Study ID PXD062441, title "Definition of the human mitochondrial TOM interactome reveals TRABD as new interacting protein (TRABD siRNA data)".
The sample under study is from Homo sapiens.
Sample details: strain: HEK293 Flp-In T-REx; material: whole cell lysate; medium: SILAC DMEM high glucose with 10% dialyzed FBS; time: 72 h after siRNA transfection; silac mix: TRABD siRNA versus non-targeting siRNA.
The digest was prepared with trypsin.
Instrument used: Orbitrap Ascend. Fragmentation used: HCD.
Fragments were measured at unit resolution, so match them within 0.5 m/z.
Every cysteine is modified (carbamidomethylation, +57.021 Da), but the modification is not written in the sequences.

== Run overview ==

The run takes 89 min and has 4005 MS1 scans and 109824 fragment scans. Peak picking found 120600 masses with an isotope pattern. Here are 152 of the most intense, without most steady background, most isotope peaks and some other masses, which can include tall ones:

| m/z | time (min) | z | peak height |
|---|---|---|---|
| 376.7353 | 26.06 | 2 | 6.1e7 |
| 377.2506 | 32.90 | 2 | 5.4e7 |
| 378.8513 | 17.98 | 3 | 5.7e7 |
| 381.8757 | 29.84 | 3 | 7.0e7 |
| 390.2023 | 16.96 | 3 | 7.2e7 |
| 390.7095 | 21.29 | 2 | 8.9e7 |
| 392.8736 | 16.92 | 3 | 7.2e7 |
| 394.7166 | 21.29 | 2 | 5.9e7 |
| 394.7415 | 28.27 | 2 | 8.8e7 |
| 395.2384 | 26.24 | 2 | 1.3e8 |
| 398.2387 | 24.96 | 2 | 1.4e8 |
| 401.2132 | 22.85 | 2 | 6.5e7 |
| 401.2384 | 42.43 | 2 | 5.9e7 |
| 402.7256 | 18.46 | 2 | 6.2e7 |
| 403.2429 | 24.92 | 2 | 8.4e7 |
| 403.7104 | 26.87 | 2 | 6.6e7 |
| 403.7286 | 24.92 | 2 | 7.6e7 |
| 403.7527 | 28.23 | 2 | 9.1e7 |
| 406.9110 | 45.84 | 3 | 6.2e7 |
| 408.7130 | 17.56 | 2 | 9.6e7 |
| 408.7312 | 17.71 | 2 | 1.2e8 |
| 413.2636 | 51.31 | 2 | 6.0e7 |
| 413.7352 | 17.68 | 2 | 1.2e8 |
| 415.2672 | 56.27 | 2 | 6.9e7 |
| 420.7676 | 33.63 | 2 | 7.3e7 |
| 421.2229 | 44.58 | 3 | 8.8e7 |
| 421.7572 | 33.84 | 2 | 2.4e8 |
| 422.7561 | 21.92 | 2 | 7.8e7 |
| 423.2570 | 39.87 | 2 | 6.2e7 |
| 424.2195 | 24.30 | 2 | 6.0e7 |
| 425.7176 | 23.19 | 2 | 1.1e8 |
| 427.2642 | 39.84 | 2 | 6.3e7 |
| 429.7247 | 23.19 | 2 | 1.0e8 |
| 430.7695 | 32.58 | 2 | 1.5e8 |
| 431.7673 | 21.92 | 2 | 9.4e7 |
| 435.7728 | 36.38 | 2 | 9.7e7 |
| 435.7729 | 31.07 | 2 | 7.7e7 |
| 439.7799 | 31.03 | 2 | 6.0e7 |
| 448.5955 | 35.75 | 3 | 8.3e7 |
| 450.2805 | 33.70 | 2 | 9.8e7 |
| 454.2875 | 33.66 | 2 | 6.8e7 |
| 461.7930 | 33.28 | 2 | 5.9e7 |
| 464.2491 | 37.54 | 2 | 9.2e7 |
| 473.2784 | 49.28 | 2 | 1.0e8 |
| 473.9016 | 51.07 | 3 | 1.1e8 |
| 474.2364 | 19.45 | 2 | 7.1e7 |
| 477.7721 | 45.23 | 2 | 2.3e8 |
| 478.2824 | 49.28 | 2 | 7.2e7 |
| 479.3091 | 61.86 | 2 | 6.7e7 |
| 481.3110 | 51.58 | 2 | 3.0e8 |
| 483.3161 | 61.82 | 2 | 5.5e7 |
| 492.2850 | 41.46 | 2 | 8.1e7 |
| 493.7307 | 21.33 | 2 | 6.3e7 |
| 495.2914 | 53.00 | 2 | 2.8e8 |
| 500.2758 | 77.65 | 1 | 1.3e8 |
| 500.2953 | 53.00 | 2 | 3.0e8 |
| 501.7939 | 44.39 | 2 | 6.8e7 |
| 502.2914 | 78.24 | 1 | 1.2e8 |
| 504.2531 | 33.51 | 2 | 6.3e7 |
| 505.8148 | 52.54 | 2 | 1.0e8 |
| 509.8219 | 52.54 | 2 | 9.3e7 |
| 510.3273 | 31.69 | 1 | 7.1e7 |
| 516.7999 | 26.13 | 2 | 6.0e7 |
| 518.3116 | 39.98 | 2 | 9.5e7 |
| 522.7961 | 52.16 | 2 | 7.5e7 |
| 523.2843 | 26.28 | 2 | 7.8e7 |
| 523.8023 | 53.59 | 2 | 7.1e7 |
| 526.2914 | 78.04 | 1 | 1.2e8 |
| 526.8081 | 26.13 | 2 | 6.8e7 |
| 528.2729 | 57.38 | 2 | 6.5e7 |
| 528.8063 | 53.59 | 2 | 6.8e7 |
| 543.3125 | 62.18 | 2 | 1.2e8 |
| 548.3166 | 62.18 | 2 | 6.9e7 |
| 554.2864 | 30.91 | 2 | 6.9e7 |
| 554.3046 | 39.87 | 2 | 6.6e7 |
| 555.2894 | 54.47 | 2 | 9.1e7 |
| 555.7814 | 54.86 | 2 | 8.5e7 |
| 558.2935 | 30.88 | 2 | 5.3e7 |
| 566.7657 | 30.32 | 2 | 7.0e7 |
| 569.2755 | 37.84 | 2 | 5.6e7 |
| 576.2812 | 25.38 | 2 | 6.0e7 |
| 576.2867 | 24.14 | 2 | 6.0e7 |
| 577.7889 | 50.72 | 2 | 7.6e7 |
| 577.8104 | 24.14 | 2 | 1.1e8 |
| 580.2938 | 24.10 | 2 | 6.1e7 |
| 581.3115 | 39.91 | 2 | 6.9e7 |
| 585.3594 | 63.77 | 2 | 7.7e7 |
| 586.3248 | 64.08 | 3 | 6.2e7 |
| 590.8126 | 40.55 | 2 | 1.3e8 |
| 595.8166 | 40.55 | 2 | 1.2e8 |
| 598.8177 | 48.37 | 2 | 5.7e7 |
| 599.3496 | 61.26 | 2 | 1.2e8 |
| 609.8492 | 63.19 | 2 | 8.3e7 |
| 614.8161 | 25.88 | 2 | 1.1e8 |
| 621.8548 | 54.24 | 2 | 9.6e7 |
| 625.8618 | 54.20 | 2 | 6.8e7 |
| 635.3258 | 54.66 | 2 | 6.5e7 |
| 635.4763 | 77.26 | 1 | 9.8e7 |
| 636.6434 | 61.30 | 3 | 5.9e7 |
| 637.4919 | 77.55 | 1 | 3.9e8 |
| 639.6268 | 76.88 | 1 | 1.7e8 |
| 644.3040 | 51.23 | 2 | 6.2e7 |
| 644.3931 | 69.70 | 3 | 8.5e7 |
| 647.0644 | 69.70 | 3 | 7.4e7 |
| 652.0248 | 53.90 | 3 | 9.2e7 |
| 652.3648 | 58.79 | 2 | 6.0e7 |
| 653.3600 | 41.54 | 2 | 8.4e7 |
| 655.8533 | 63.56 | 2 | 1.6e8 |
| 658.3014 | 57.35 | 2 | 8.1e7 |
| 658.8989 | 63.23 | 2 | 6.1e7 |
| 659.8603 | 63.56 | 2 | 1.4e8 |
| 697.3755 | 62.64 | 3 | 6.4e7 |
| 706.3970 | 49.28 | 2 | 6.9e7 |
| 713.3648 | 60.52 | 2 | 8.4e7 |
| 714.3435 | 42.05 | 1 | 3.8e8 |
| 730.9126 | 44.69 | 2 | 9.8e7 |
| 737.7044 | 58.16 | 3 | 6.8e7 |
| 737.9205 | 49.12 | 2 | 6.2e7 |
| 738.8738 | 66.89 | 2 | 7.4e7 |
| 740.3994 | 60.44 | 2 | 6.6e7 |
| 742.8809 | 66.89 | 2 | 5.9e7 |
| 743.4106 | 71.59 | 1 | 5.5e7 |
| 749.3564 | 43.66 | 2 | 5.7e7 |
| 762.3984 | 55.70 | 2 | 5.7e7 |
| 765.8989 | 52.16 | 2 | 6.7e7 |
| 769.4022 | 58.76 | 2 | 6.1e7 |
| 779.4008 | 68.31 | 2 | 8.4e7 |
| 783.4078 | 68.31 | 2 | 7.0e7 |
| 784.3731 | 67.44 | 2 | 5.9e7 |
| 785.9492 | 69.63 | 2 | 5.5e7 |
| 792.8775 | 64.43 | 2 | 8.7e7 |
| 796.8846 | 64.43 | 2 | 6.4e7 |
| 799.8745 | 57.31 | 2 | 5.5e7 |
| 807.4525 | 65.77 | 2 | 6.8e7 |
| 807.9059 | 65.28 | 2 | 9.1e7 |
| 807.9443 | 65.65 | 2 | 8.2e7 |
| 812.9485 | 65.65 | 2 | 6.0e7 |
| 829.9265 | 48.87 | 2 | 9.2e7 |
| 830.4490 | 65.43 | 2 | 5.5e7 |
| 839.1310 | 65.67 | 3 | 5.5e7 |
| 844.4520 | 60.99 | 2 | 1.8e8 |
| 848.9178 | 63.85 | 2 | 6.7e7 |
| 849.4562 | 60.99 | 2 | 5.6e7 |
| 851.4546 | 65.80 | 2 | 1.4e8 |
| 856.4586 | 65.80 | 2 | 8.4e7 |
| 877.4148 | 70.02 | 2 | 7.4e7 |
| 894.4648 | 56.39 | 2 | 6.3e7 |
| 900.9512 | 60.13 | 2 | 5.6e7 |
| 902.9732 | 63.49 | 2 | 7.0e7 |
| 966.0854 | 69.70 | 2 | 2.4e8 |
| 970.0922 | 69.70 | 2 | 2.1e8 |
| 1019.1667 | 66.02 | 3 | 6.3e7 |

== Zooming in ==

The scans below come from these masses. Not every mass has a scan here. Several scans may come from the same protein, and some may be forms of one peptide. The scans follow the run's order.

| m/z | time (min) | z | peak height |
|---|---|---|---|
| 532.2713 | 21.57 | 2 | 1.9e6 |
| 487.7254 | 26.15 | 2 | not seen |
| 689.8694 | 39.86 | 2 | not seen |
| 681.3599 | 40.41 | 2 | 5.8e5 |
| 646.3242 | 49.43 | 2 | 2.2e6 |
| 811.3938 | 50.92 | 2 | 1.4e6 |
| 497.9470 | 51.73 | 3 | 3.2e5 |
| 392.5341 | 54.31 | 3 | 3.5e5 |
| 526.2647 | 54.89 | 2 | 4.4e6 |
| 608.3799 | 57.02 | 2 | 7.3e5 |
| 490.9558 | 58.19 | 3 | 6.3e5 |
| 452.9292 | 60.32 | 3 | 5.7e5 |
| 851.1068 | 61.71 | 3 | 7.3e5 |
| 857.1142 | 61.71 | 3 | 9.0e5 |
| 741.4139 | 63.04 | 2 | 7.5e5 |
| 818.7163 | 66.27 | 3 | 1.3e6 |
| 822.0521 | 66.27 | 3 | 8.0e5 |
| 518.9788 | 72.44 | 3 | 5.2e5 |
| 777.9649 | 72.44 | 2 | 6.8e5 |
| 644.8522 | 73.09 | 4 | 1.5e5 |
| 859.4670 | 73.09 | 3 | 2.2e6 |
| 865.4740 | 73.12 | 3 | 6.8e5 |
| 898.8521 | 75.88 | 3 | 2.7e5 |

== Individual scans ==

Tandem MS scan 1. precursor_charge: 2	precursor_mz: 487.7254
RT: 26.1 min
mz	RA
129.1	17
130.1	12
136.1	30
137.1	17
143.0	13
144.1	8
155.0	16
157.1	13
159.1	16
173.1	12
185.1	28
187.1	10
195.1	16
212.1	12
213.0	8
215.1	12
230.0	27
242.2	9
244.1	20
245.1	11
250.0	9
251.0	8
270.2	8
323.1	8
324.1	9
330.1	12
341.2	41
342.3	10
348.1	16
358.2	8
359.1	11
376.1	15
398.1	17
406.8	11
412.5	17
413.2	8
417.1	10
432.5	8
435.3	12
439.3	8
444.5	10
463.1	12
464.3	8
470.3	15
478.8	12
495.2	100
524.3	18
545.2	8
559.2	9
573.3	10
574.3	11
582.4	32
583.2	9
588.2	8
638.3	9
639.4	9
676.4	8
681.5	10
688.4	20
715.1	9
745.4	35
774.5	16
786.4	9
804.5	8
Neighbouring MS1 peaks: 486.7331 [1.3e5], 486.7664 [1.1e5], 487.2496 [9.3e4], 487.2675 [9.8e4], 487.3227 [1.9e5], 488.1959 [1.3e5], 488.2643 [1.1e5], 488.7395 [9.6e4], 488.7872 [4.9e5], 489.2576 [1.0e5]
Proposed peptide: DNYSPGWK(+8) (very high, 99%)
Protein: Bifunctional glutamate/proline--tRNA ligase (EPRS1, P07814)
Explained peaks: 136.1 (Imm-Y) | 155.0 (y1) | 159.1 (Imm-W) | 212.1 (b2-H2O) | 230.0 (b2) | 323.1 (y2-H2O) | 324.1 (y2-NH3) | 341.2 (y2) | 376.1 (b3-NH3) | 398.1 (y3) | 463.1 (b4-NH3) | 478.8 (precursor-H2O(2+)) | 495.2 (y4) | 559.2 (b5-H2O) | 582.4 (y5) | 745.4 (y6)

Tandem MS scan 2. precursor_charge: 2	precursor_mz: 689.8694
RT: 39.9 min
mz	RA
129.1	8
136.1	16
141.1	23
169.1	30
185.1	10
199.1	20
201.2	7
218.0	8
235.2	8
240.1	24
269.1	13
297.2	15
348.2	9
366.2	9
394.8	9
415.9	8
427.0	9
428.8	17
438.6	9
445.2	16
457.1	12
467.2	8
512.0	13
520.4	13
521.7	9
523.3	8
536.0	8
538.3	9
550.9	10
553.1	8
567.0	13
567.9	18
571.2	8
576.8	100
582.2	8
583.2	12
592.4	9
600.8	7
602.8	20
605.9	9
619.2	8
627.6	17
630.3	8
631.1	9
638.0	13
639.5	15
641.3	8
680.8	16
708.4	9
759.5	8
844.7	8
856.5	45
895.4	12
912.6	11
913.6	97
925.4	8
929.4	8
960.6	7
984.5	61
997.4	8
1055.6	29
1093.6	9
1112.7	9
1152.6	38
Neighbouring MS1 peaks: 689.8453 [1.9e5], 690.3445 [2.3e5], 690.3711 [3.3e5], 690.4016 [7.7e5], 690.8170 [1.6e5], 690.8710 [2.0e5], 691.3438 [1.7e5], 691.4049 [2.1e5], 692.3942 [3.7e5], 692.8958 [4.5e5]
Proposed peptide: LLPAAGPAGGEPYR(+10) (very high, 99%)
Protein: Nibrin (NBN, O60934)
Explained peaks: 136.1 (Imm-Y) | 185.1 (y1) | 199.1 (a2) | 348.2 (y2) | 428.8 (y8(2+)) | 445.2 (y3) | 523.3 (b6) | 576.8 (y12(2+)) | 592.4 (a7) | 680.8 (precursor-H2O(2+)) | 759.5 (y7) | 856.5 (y8) | 913.6 (y9) | 984.5 (y10) | 1055.6 (y11) | 1152.6 (y12)

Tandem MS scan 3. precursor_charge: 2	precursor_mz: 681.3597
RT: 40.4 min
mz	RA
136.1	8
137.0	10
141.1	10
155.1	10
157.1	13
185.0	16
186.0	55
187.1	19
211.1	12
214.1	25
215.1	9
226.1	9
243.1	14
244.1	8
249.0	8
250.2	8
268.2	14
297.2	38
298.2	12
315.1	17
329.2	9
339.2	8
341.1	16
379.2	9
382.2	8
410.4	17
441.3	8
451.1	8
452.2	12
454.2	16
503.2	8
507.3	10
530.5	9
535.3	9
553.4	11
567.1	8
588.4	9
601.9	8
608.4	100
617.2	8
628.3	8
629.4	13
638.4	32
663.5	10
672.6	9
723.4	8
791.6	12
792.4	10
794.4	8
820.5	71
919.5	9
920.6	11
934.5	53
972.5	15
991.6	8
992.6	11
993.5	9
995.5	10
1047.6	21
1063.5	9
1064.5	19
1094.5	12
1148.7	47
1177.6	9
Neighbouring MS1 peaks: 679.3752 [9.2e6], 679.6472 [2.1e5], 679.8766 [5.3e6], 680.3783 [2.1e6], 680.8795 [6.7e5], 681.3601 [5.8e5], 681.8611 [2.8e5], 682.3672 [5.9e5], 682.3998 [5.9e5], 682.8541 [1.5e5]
Proposed peptide: NVTLNPDPNEIK(+8) (very high, 99%)
Protein: Isopentenyl-diphosphate Delta-isomerase 1 (IDI1, Q13907)
Explained peaks: 137.0 (y1-H2O) | 155.1 (y1) | 186.0 (a2) | 214.1 (b2) | 268.2 (y2) | 297.2 (b3-H2O) | 315.1 (b3) | 379.2 (y3-H2O) | 410.4 (b4-H2O) | 608.4 (y5) | 672.6 (precursor-H2O(2+)) | 723.4 (y6) | 820.5 (y7) | 934.5 (y8) | 1047.6 (y9) | 1094.5 (b10) | 1148.7 (y10)

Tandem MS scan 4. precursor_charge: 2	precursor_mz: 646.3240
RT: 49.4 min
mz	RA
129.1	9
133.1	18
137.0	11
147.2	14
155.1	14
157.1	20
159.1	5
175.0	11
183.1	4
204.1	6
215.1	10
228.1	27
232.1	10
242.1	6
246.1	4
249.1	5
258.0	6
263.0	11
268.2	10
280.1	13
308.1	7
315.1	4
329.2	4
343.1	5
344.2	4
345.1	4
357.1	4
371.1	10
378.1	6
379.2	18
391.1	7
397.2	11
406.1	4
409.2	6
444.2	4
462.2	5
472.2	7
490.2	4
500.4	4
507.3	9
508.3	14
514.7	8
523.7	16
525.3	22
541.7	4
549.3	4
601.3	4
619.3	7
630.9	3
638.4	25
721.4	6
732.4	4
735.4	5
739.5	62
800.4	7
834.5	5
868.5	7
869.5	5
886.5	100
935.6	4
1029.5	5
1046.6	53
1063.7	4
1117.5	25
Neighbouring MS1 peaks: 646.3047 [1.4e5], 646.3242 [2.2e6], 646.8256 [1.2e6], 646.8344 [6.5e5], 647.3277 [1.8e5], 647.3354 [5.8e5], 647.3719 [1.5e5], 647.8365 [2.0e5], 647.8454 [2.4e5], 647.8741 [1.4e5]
Proposed peptide: SSACFTLQELK(+8) (very high, 99%)
Protein: Ran GTPase-activating protein 1 (RANGAP1, P46060)
Explained peaks: 137.0 (y1-H2O) | 147.2 (a2) | 155.1 (y1) | 157.1 (b2-H2O) | 175.0 (b2) | 228.1 (b3-H2O) | 246.1 (b3) | 268.2 (y2) | 378.1 (a4) | 379.2 (y3-H2O) | 397.2 (y3) | 406.1 (b4) | 507.3 (y4-H2O) | 508.3 (y4-NH3) | 514.7 (y8-H2O(2+)) | 523.7 (y8(2+)) | 525.3 (y4) | 638.4 (y5) | 721.4 (y6-H2O) | 739.5 (y6) | 868.5 (y7-H2O) | 886.5 (y7) | 1029.5 (y8-NH3) | 1046.6 (y8) | 1117.5 (y9)

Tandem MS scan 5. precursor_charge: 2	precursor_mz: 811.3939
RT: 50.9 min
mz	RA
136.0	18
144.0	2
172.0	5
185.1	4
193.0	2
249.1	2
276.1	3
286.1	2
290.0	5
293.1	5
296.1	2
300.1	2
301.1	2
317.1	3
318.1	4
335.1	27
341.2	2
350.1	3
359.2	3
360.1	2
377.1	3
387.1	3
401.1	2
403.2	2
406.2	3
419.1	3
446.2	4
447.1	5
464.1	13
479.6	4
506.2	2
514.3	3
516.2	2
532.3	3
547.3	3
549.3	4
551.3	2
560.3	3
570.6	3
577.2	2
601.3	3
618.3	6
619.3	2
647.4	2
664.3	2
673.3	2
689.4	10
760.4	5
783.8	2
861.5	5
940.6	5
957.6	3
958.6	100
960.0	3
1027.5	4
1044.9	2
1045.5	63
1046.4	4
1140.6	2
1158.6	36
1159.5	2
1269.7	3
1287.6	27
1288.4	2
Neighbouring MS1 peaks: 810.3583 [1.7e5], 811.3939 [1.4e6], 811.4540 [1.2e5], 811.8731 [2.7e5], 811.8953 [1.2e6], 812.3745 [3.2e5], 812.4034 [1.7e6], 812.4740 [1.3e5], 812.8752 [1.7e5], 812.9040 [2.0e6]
Proposed peptide: NGYELSPTAAANFTR(+10) (very high, 99%)
Protein: Proteasome subunit beta type-2 (PSMB2, P49721)
Explained peaks: 136.0 (Imm-Y) | 144.0 (a2) | 172.0 (b2) | 185.1 (y1) | 286.1 (y2) | 317.1 (b3-H2O) | 318.1 (b3-NH3) | 335.1 (b3) | 446.2 (b4-H2O) | 447.1 (b4-NH3) | 464.1 (b4) | 547.3 (y4) | 549.3 (a5) | 560.3 (b5-NH3) | 577.2 (b5) | 601.3 (y5-NH3) | 618.3 (y5) | 619.3 (y5 iso1) | 647.4 (b6-NH3) | 664.3 (b6) | 689.4 (y6) | 760.4 (y7) | 861.5 (y8) | 958.6 (y9) | 1027.5 (y10-H2O) | 1045.5 (y10) | 1046.4 (y10 iso1) | 1140.6 (y11-H2O) | 1158.6 (y11) | 1159.5 (y11 iso1) | 1269.7 (y12-H2O) | 1287.6 (y12) | 1288.4 (y12 iso1)

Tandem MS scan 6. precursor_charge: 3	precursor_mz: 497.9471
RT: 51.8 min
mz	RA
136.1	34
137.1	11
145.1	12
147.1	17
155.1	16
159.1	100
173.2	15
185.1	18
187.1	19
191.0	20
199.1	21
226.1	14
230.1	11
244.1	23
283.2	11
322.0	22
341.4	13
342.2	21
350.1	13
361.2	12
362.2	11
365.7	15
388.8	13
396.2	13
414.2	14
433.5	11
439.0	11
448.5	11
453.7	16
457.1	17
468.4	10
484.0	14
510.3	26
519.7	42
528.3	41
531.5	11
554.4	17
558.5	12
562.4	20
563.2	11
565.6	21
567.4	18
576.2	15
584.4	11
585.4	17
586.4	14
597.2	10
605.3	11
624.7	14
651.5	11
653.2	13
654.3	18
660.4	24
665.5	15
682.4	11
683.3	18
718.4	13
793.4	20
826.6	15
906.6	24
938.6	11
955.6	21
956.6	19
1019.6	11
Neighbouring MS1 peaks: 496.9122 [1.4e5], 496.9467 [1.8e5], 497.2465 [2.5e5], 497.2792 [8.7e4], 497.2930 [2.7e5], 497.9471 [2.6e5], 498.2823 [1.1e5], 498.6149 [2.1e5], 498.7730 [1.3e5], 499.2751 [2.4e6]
Proposed peptide: ATATQLLQHPFVR(+10) (very high, 99%)
Protein: Serine/threonine-protein kinase 4 (STK4, Q13043)
Explained peaks: 145.1 (a2) | 173.2 (b2 or b4(2+)) | 185.1 (y1) | 226.1 (b3-H2O) | 244.1 (b3) | 350.1 (b7(2+)) | 414.2 (b8(2+) or y3-NH3) | 453.7 (y7(2+)) | 510.3 (y8(2+) or y4-H2O) | 528.3 (y4) | 531.5 (b10(2+)) | 605.3 (b11(2+)) | 654.3 (b12(2+)) | 660.4 (y11(2+)) | 665.5 (y5) | 793.4 (y6) | 906.6 (y7) | 1019.6 (y8)

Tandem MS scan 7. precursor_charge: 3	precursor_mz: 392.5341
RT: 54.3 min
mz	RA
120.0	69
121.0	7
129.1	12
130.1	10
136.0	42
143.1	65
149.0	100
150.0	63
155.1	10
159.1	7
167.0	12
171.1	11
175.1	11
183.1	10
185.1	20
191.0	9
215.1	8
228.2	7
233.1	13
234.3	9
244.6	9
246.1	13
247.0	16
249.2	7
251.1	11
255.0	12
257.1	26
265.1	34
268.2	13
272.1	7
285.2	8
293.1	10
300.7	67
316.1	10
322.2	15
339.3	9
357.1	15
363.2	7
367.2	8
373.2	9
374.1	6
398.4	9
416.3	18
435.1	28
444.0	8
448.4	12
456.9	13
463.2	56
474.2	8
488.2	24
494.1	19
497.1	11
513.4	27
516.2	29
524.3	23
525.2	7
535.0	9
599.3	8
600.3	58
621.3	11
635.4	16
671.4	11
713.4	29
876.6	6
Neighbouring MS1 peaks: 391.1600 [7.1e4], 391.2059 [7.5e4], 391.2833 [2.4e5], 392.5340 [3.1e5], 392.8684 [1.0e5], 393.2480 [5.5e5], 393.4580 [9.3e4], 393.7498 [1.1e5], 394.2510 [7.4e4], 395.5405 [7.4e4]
Proposed peptide: GLEYLHFMR(+10) (very high, 99%)
Protein: Serine/threonine-protein kinase 4 (STK4, Q13043) (or a close relative)
Explained peaks: 120.0 (Imm-F) | 136.0 (Imm-Y) | 143.1 (a2) | 159.1 (y2(2+)) | 171.1 (b2) | 185.1 (y1) | 272.1 (a3) | 300.7 (y4(2+)) | 316.1 (y2) | 357.1 (y5(2+) or b6(2+)) | 463.2 (y3 or b4) | 600.3 (y4) | 713.4 (y5 or b6) | 876.6 (y6)

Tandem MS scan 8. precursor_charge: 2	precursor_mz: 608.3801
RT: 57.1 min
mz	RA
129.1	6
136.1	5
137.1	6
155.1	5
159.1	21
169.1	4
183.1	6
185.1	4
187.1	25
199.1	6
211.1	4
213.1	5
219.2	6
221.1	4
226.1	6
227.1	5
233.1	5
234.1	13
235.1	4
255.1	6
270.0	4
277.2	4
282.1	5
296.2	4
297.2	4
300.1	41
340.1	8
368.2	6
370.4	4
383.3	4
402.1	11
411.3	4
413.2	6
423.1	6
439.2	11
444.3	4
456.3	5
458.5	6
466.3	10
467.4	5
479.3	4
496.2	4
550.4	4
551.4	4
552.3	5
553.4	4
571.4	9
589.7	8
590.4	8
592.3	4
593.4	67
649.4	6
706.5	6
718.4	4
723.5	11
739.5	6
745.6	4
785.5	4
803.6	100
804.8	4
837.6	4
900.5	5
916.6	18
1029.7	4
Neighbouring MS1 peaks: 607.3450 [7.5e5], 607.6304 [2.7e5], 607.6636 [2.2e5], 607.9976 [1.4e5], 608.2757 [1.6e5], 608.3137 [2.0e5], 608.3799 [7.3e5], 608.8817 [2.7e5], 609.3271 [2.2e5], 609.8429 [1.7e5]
Proposed peptide: SVILPLPQNVK(+8) (very high, 99%)
Protein: Translation initiation factor eIF2 assembly protein (CDC123, O75794)
Explained peaks: 137.1 (y1-H2O) | 155.1 (y1) | 159.1 (a2) | 169.1 (b2-H2O) | 187.1 (b2) | 282.1 (b3-H2O) | 300.1 (b3) | 402.1 (y7(2+)) | 413.2 (b4) | 479.3 (y4-NH3) | 593.4 (y5) | 706.5 (y6) | 785.5 (y7-H2O) | 803.6 (y7) | 804.8 (y7 iso1) | 916.6 (y8) | 1029.7 (y9)

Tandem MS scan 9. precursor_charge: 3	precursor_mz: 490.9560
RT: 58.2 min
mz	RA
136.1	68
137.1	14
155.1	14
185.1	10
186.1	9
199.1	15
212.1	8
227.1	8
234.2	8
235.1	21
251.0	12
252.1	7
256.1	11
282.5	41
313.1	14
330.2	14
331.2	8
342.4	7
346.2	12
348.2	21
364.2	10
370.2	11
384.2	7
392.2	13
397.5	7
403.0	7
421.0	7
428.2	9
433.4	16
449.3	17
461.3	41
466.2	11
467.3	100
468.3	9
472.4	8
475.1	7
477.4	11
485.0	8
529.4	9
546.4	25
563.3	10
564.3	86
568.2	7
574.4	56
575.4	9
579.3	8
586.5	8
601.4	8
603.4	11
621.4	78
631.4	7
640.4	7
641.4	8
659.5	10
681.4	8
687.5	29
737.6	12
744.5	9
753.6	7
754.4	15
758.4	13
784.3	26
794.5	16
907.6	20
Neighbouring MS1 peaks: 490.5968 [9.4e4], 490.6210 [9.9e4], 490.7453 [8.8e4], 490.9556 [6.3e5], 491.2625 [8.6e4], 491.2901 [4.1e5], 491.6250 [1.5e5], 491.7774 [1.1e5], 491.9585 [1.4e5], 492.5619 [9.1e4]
Proposed peptide: LPHLLLYGPPGTGK(+8) (very high, 99%)
Protein: Replication factor C subunit 5 (RFC5, P40937)
Explained peaks: 136.1 (Imm-Y) | 155.1 (y1) | 212.1 (y2) | 234.2 (y5(2+)) | 282.5 (y6(2+)) | 313.1 (y3) | 330.2 (b3-H2O) | 348.2 (b3) | 370.2 (y4) | 449.3 (y9(2+) or y5-H2O) | 461.3 (b4) | 467.3 (y5) | 468.3 (y5 iso1) | 485.0 (precursor-H2O(3+)) | 546.4 (y6-H2O or a5) | 564.3 (y6) | 574.4 (b5) | 575.4 (b5 iso1) | 621.4 (y7) | 687.5 (b6) | 784.3 (y8) | 907.6 (b8)

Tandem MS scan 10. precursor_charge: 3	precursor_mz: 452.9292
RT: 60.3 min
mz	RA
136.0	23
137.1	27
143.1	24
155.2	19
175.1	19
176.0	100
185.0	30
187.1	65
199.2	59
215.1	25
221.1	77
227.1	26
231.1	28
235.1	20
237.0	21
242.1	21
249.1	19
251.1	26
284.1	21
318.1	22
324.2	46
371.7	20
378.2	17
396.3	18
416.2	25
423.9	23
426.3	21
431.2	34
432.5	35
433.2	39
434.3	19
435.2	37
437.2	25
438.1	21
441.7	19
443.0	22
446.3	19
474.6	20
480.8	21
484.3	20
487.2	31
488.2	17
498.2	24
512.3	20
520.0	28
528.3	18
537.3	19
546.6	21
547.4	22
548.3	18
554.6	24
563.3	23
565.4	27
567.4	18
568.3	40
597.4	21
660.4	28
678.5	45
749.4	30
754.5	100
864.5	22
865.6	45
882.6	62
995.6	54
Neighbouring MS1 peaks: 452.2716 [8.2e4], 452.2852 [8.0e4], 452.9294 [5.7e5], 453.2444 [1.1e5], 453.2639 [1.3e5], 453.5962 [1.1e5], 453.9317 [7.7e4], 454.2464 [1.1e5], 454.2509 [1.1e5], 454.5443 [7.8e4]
Proposed peptide: FTLLQSVHIYK(+8) (very high, 99%)
Protein: Small ribosomal subunit protein uS10m (MRPS10, P82664)
Explained peaks: 136.0 (Imm-Y) | 137.1 (y1-H2O) | 155.2 (y1) | 221.1 (a2) | 249.1 (b2) | 318.1 (y2) | 431.2 (y3) | 441.7 (y7(2+)) | 498.2 (y8(2+)) | 568.3 (y4) | 754.5 (y6) | 882.6 (y7) | 995.6 (y8)

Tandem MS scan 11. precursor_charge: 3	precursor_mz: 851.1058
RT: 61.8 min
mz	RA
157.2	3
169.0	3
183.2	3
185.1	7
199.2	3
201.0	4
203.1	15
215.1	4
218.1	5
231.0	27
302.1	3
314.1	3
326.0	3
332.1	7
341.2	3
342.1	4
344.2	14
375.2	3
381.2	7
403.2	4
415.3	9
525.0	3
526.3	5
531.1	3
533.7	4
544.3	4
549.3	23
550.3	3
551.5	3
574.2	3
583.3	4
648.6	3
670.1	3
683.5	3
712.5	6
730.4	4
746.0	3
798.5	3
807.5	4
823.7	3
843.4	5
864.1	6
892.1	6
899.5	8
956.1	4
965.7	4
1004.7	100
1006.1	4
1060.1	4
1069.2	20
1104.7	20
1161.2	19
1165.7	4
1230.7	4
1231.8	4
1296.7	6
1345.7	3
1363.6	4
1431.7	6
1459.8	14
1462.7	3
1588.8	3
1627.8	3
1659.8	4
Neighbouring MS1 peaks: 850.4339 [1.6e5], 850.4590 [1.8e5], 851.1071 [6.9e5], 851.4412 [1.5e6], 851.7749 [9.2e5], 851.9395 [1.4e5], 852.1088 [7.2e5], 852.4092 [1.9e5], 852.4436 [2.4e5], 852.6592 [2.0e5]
Proposed peptide: TELAEPIAIRPTSETVMYPAYAK (very high, 99%)
Protein: Bifunctional glutamate/proline--tRNA ligase (EPRS1, P07814)
Explained peaks: 203.1 (a2) | 218.1 (y2) | 231.0 (b2) | 344.2 (b3) | 381.2 (y3) | 415.3 (b4) | 526.3 (b5-H2O) | 544.3 (b5) | 549.3 (y5) | 550.3 (y5 iso1) | 712.5 (y6) | 746.0 (b14-H2O(2+)) | 798.5 (y14-H2O(2+)) | 843.4 (y7) | 864.1 (y15(2+)) | 899.5 (y16(2+)) | 956.1 (y17(2+)) | 1004.7 (y18(2+)) | 1060.1 (y19-H2O(2+)) | 1069.2 (y19(2+)) | 1104.7 (y20(2+)) | 1161.2 (y21(2+))

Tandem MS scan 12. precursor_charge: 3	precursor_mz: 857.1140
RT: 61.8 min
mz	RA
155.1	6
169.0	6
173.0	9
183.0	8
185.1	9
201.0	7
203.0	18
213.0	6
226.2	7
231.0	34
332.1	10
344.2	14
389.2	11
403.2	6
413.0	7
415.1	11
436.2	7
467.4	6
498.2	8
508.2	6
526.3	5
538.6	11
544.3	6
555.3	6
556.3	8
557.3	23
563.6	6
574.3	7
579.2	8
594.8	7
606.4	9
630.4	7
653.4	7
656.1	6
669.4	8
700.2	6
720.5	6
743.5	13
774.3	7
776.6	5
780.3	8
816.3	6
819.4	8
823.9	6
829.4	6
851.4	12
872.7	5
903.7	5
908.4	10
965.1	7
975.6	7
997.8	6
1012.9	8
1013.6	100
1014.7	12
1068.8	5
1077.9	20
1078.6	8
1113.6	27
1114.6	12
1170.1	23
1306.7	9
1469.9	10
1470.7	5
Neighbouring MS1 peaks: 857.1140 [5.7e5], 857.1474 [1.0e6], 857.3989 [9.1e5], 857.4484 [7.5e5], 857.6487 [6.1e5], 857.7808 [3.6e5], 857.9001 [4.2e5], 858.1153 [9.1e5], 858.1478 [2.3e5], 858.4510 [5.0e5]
Compared with scan 11, this peptide measures about 18.02 Da heavier. The peaks in common include scan 11's b2, b3, b4 and b5. Shifted by that mass, divided by the ion's charge: that scan's y16(2+) to 908.4, y17(2+) to 965.1, y18(2+) to 1013.6, y19(2+) to 1077.9, y20(2+) to 1113.6.
Proposed peptide: TELAEPIAIR(+10)PTSETVMYPAYAK(+8) (very high, 99%)
Protein: Bifunctional glutamate/proline--tRNA ligase (EPRS1, P07814)
Explained peaks: 155.1 (y1) | 203.0 (a2) | 213.0 (b2-H2O) | 226.2 (y2) | 231.0 (b2) | 344.2 (b3) | 389.2 (y3) | 415.1 (b4) | 544.3 (b5) | 557.3 (y5) | 606.4 (y16(3+)) | 720.5 (y6) | 816.3 (y14(2+)) | 851.4 (y7) | 908.4 (y16(2+)) | 965.1 (y17(2+)) | 1013.6 (y18(2+)) | 1077.9 (y19(2+)) | 1113.6 (y20(2+)) | 1170.1 (y21(2+))

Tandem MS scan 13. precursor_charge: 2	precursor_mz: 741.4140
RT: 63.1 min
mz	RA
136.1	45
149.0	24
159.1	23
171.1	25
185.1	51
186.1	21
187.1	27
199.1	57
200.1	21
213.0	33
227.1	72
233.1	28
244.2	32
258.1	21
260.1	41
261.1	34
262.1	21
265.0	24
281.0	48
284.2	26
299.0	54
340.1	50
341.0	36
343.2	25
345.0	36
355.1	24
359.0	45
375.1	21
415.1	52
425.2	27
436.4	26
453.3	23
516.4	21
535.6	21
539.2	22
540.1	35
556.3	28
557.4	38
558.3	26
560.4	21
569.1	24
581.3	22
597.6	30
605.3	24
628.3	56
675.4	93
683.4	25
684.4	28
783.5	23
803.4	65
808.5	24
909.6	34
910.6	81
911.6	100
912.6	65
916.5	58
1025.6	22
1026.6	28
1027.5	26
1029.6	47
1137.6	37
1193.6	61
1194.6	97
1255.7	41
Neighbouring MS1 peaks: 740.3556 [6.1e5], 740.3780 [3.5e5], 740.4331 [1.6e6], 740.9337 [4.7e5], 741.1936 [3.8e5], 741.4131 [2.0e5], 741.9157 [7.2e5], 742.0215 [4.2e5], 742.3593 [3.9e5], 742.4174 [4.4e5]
Proposed peptide: LLPELLQPYTER(+10) (very high, 99%)
Protein: Bifunctional coenzyme A synthase (COASY, Q13057)
Explained peaks: 136.1 (Imm-Y) | 185.1 (y1) | 199.1 (a2) | 227.1 (b2) | 415.1 (y3) | 425.2 (a4) | 453.3 (b4) | 628.3 (y10(2+)) | 675.4 (y5) | 803.4 (y6) | 916.5 (y7) | 1029.6 (y8) | 1255.7 (y10)

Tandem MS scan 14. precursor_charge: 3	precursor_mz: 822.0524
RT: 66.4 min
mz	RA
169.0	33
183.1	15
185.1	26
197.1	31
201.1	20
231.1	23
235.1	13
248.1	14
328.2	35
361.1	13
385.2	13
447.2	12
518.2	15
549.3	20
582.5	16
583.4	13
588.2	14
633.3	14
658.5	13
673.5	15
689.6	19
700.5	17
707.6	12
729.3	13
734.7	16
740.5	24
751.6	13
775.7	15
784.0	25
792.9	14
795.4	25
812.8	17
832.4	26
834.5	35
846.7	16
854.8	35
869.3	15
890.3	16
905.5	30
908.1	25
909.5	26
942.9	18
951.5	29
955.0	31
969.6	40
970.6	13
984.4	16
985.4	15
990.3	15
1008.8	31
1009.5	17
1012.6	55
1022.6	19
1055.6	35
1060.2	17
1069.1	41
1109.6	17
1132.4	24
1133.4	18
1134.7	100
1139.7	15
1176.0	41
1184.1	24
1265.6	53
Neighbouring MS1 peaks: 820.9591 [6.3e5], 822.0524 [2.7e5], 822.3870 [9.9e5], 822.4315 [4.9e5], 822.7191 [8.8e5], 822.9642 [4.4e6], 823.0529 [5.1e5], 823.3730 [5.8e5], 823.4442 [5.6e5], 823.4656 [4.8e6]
Proposed peptide: LSSCDSFTSTINELNHCLSLR(+10) (very high, 99%)
Protein: Bifunctional glutamate/proline--tRNA ligase (EPRS1, P07814)
Explained peaks: 183.1 (b2-H2O) | 185.1 (y1) | 201.1 (b2) | 385.2 (y3) | 633.3 (y10(2+)) | 658.5 (y5) | 740.5 (y12(2+)) | 784.0 (y13(2+)) | 795.4 (y6) | 834.5 (y14(2+)) | 908.1 (y15(2+)) | 909.5 (y7) | 951.5 (y16(2+)) | 1008.8 (y17(2+)) | 1022.6 (y8) | 1176.0 (y20(2+)) | 1265.6 (y10)

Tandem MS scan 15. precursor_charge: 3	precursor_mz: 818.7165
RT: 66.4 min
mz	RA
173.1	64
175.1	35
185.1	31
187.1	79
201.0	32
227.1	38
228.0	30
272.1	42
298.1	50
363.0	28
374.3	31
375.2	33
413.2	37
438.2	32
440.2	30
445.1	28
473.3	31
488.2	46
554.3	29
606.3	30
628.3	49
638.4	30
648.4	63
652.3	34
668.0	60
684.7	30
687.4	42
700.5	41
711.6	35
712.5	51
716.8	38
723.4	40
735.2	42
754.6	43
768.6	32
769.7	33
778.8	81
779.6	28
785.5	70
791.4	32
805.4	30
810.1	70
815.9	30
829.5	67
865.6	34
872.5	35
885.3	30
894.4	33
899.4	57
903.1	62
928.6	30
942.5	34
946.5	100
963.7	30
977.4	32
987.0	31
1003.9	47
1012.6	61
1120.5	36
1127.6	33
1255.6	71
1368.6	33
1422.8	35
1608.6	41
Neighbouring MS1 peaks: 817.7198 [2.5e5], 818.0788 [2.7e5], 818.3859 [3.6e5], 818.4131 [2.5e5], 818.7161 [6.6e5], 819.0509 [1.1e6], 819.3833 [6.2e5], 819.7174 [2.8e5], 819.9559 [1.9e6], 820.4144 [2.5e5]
Compared with scan 14, this peptide measures about 10.01 Da lighter. Shifted by that mass: that scan's y1 to 175.1, y3 to 375.2, y5 to 648.4, y6 to 785.5, y7 to 899.4.
Proposed peptide: LSSCDSFTSTINELNHCLSLR (very high, 99%)
Protein: Bifunctional glutamate/proline--tRNA ligase (EPRS1, P07814)
Explained peaks: 173.1 (a2) | 175.1 (y1) | 375.2 (y3) | 488.2 (y4) | 628.3 (y10(2+)) | 648.4 (y5) | 684.7 (y11(2+)) | 735.2 (y12(2+)) | 778.8 (y13(2+) or b14(2+)) | 785.5 (y6) | 829.5 (y14(2+)) | 899.4 (y7) | 903.1 (y15(2+)) | 946.5 (y16(2+)) | 1003.9 (y17(2+)) | 1012.6 (y8) | 1127.6 (y19(2+)) | 1255.6 (y10) | 1368.6 (y11)

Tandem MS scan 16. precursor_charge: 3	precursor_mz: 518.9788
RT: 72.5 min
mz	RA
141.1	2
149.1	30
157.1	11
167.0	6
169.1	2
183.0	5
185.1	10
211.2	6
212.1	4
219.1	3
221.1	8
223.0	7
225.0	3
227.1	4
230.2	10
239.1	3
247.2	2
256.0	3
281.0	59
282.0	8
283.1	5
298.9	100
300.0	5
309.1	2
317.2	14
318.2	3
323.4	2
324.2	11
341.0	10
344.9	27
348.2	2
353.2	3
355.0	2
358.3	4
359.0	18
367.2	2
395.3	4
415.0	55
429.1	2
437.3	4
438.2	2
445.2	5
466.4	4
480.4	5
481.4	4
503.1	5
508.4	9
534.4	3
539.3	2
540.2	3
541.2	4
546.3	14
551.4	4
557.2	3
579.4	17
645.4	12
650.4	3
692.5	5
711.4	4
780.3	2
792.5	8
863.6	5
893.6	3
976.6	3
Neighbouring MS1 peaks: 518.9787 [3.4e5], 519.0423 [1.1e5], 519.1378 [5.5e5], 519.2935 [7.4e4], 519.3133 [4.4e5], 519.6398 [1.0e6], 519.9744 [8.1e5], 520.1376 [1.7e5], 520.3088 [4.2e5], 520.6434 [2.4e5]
Proposed peptide: ALAPLLLAFVTKPNS (very high, 99%)
Protein: Ran GTPase-activating protein 1 (RANGAP1, P46060)
Explained peaks: 157.1 (a2) | 185.1 (b2) | 317.2 (y3) | 353.2 (b4) | 445.2 (y4) | 466.4 (b5) | 546.3 (y5) | 579.4 (b6) | 645.4 (y6) | 650.4 (y12(2+)) | 692.5 (b7) | 792.5 (y7) | 863.6 (y8) | 976.6 (y9)

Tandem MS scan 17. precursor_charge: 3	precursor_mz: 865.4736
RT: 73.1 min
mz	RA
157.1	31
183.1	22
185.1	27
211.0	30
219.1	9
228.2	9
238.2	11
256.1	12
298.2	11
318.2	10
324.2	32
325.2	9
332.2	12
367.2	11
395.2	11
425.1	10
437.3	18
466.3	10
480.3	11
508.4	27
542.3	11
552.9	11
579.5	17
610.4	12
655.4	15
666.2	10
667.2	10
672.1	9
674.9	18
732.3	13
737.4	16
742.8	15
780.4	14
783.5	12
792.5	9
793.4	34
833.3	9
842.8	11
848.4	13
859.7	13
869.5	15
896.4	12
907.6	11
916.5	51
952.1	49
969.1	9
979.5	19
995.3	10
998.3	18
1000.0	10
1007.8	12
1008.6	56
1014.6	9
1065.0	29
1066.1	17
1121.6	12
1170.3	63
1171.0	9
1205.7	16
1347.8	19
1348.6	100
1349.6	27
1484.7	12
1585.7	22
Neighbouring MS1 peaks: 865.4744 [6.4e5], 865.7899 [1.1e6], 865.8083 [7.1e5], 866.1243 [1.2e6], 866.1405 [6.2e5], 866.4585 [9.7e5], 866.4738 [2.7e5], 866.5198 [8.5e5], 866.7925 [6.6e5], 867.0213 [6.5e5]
Compared with scan 16, this peptide measures about 1039.48 Da heavier. Shared peaks include that scan's b5 and b6. Moved by the same mass: that scan's y4 to 1484.7 (y13 here), y5 to 1585.7 (y14 here).
Proposed peptide: ALAPLLLAFVTK(+8)PNSALESCSFAR(+10) (very high, 99%)
Protein: Ran GTPase-activating protein 1 (RANGAP1, P46060)
Explained peaks: 157.1 (a2) | 185.1 (y1 or b2) | 228.2 (a3) | 238.2 (b3-H2O or y2-H2O) | 256.1 (y2 or b3) | 466.3 (b5) | 579.5 (b6) | 674.9 (y12(2+)) | 737.4 (y6) | 742.8 (y13(2+)) | 793.4 (y14(2+)) | 848.4 (y7-H2O) | 859.7 (precursor-H2O(3+)) | 907.6 (y16-H2O(2+)) | 916.5 (y16(2+)) | 952.1 (y17(2+)) | 979.5 (y8) | 1008.6 (y18(2+)) | 1065.0 (y19(2+)) | 1121.6 (y20(2+)) | 1170.3 (y21(2+) or b22(2+)) | 1205.7 (y22(2+) or b23(2+)) | 1348.6 (y12) | 1349.6 (y12 iso1) | 1484.7 (y13) | 1585.7 (y14)

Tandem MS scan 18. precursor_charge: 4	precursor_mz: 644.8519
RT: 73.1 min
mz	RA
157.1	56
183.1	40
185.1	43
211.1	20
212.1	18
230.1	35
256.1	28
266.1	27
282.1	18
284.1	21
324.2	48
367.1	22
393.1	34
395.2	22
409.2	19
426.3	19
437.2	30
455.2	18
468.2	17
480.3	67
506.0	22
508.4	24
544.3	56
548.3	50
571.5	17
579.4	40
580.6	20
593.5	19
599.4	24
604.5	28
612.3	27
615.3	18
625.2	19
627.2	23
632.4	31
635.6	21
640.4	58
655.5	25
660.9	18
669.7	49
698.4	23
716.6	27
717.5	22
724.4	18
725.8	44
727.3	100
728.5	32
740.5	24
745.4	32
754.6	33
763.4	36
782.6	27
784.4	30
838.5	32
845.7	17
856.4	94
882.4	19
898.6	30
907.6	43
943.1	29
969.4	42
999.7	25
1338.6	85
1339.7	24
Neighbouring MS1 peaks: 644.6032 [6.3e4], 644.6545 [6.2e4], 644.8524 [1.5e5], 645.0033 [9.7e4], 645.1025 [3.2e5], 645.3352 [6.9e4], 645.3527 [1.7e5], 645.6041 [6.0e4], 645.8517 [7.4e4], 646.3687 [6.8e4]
Against scan 16, the neutral mass is about 1021.46 Da heavier. The peaks in common include scan 16's b2 and b6. Moved by the same mass: that scan's y3 to 1338.6 (y12 here).
Proposed peptide: ALAPLLLAFVTKPNSALESCSFAR (very high, 99%)
Protein: Ran GTPase-activating protein 1 (RANGAP1, P46060)
Explained peaks: 157.1 (y1-H2O or a2) | 185.1 (b2) | 256.1 (b3) | 393.1 (y3) | 480.3 (y4) | 579.4 (b6) | 660.9 (y12-H2O(2+) or y18-H2O(3+)) | 669.7 (y12(2+)) | 716.6 (b14-H2O(2+)) | 725.8 (b14(2+)) | 727.3 (y6) | 728.5 (y6 iso1) | 763.4 (b8) | 784.4 (y14(2+)) | 856.4 (y7) | 907.6 (y16(2+)) | 943.1 (y17(2+)) | 969.4 (y8) | 999.7 (y18(2+)) | 1338.6 (y12) | 1339.7 (y12 iso1)

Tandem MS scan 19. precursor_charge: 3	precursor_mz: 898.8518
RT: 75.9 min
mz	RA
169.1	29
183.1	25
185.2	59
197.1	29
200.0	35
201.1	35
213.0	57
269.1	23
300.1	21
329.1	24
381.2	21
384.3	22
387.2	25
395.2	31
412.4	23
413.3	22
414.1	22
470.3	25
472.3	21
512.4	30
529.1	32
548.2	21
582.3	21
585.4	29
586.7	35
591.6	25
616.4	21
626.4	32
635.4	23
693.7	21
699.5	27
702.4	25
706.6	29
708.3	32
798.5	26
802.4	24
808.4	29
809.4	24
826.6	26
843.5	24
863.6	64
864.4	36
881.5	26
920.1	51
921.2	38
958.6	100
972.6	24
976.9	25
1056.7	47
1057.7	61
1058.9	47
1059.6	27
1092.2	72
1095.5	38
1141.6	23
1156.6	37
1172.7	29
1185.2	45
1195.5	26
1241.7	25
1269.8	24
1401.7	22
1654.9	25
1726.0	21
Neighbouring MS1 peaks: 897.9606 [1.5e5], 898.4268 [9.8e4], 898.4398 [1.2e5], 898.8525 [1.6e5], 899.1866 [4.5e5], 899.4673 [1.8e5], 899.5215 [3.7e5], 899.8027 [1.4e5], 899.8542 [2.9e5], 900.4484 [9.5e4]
Proposed peptide: VLLSVACILAQEQLVVGVADKDLLK (very high, 99%)
Protein: Bifunctional coenzyme A synthase (COASY, Q13057)
Explained peaks: 185.2 (a2) | 213.0 (b2) | 470.3 (y4-H2O) | 512.4 (b5) | 616.4 (y5) | 635.4 (y12(2+)) | 699.5 (y13(2+)) | 802.4 (y7) | 863.6 (y16(2+)) | 920.1 (y17(2+)) | 958.6 (y9) | 976.9 (y18(2+)) | 1056.7 (y19(2+)) | 1057.7 (y10) | 1058.9 (y10 iso1) | 1092.2 (y20(2+)) | 1141.6 (y21(2+)) | 1156.6 (y11) | 1185.2 (y22(2+)) | 1241.7 (y23(2+)) | 1269.8 (y12) | 1654.9 (y15) | 1726.0 (y16)

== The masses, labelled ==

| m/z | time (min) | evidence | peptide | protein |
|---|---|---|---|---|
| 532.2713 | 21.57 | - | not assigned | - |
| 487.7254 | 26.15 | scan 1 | DNYSPGWK(+8) | EPRS1 |
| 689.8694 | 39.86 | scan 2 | LLPAAGPAGGEPYR(+10) | NBN |
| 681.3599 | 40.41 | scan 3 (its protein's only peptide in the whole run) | NVTLNPDPNEIK(+8) | IDI1 (rests on one peptide) |
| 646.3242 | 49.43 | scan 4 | SSACFTLQELK(+8) | RANGAP1 |
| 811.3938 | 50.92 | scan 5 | NGYELSPTAAANFTR(+10) | PSMB2 |
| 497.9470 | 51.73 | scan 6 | ATATQLLQHPFVR(+10) | STK4 |
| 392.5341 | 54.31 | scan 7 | GLEYLHFMR(+10) | STK4 (or a close relative) |
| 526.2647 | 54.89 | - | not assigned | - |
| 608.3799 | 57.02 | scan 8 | SVILPLPQNVK(+8) | CDC123 |
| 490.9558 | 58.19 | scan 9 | LPHLLLYGPPGTGK(+8) | RFC5 |
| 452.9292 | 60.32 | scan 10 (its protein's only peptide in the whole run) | FTLLQSVHIYK(+8) | MRPS10 (rests on one peptide) |
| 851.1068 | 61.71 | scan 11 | TELAEPIAIRPTSETVMYPAYAK | EPRS1 |
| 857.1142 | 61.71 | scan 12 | TELAEPIAIR(+10)PTSETVMYPAYAK(+8) | EPRS1 |
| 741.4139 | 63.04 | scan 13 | LLPELLQPYTER(+10) | COASY |
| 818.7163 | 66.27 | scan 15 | LSSCDSFTSTINELNHCLSLR | EPRS1 |
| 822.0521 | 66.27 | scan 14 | LSSCDSFTSTINELNHCLSLR(+10) | EPRS1 |
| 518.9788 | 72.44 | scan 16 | ALAPLLLAFVTKPNS | RANGAP1 |
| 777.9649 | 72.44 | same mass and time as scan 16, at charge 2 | ALAPLLLAFVTKPNS | RANGAP1 |
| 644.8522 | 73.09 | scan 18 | ALAPLLLAFVTKPNSALESCSFAR | RANGAP1 |
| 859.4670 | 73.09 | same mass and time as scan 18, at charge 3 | ALAPLLLAFVTKPNSALESCSFAR | RANGAP1 |
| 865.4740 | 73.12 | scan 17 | ALAPLLLAFVTK(+8)PNSALESCSFAR(+10) | RANGAP1 |
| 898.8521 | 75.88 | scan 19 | VLLSVACILAQEQLVVGVADKDLLK | COASY |

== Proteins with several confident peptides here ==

- Scans 1, 11, 12, 14 and 15: 3 peptides of Bifunctional glutamate/proline--tRNA ligase (EPRS1, P07814). These scans cover residues 89-109, 1110-1132 and 1347-1354 of its 1512 residues.
- Scans 4, 16, 17 and 18: 3 peptides of Ran GTPase-activating protein 1 (RANGAP1, P46060). These scans cover residues 138-148 and 554-577 of its 587 residues.
- Scans 6 and 7: 2 peptides of Serine/threonine-protein kinase 4 (STK4, Q13043). These scans cover residues 136-144 and 270-282 of its 487 residues. 1 of the peptides could also come from a close relative.
- Scans 13 and 19: 2 peptides of Bifunctional coenzyme A synthase (COASY, Q13057). These scans cover residues 209-233 and 236-247 of its 564 residues.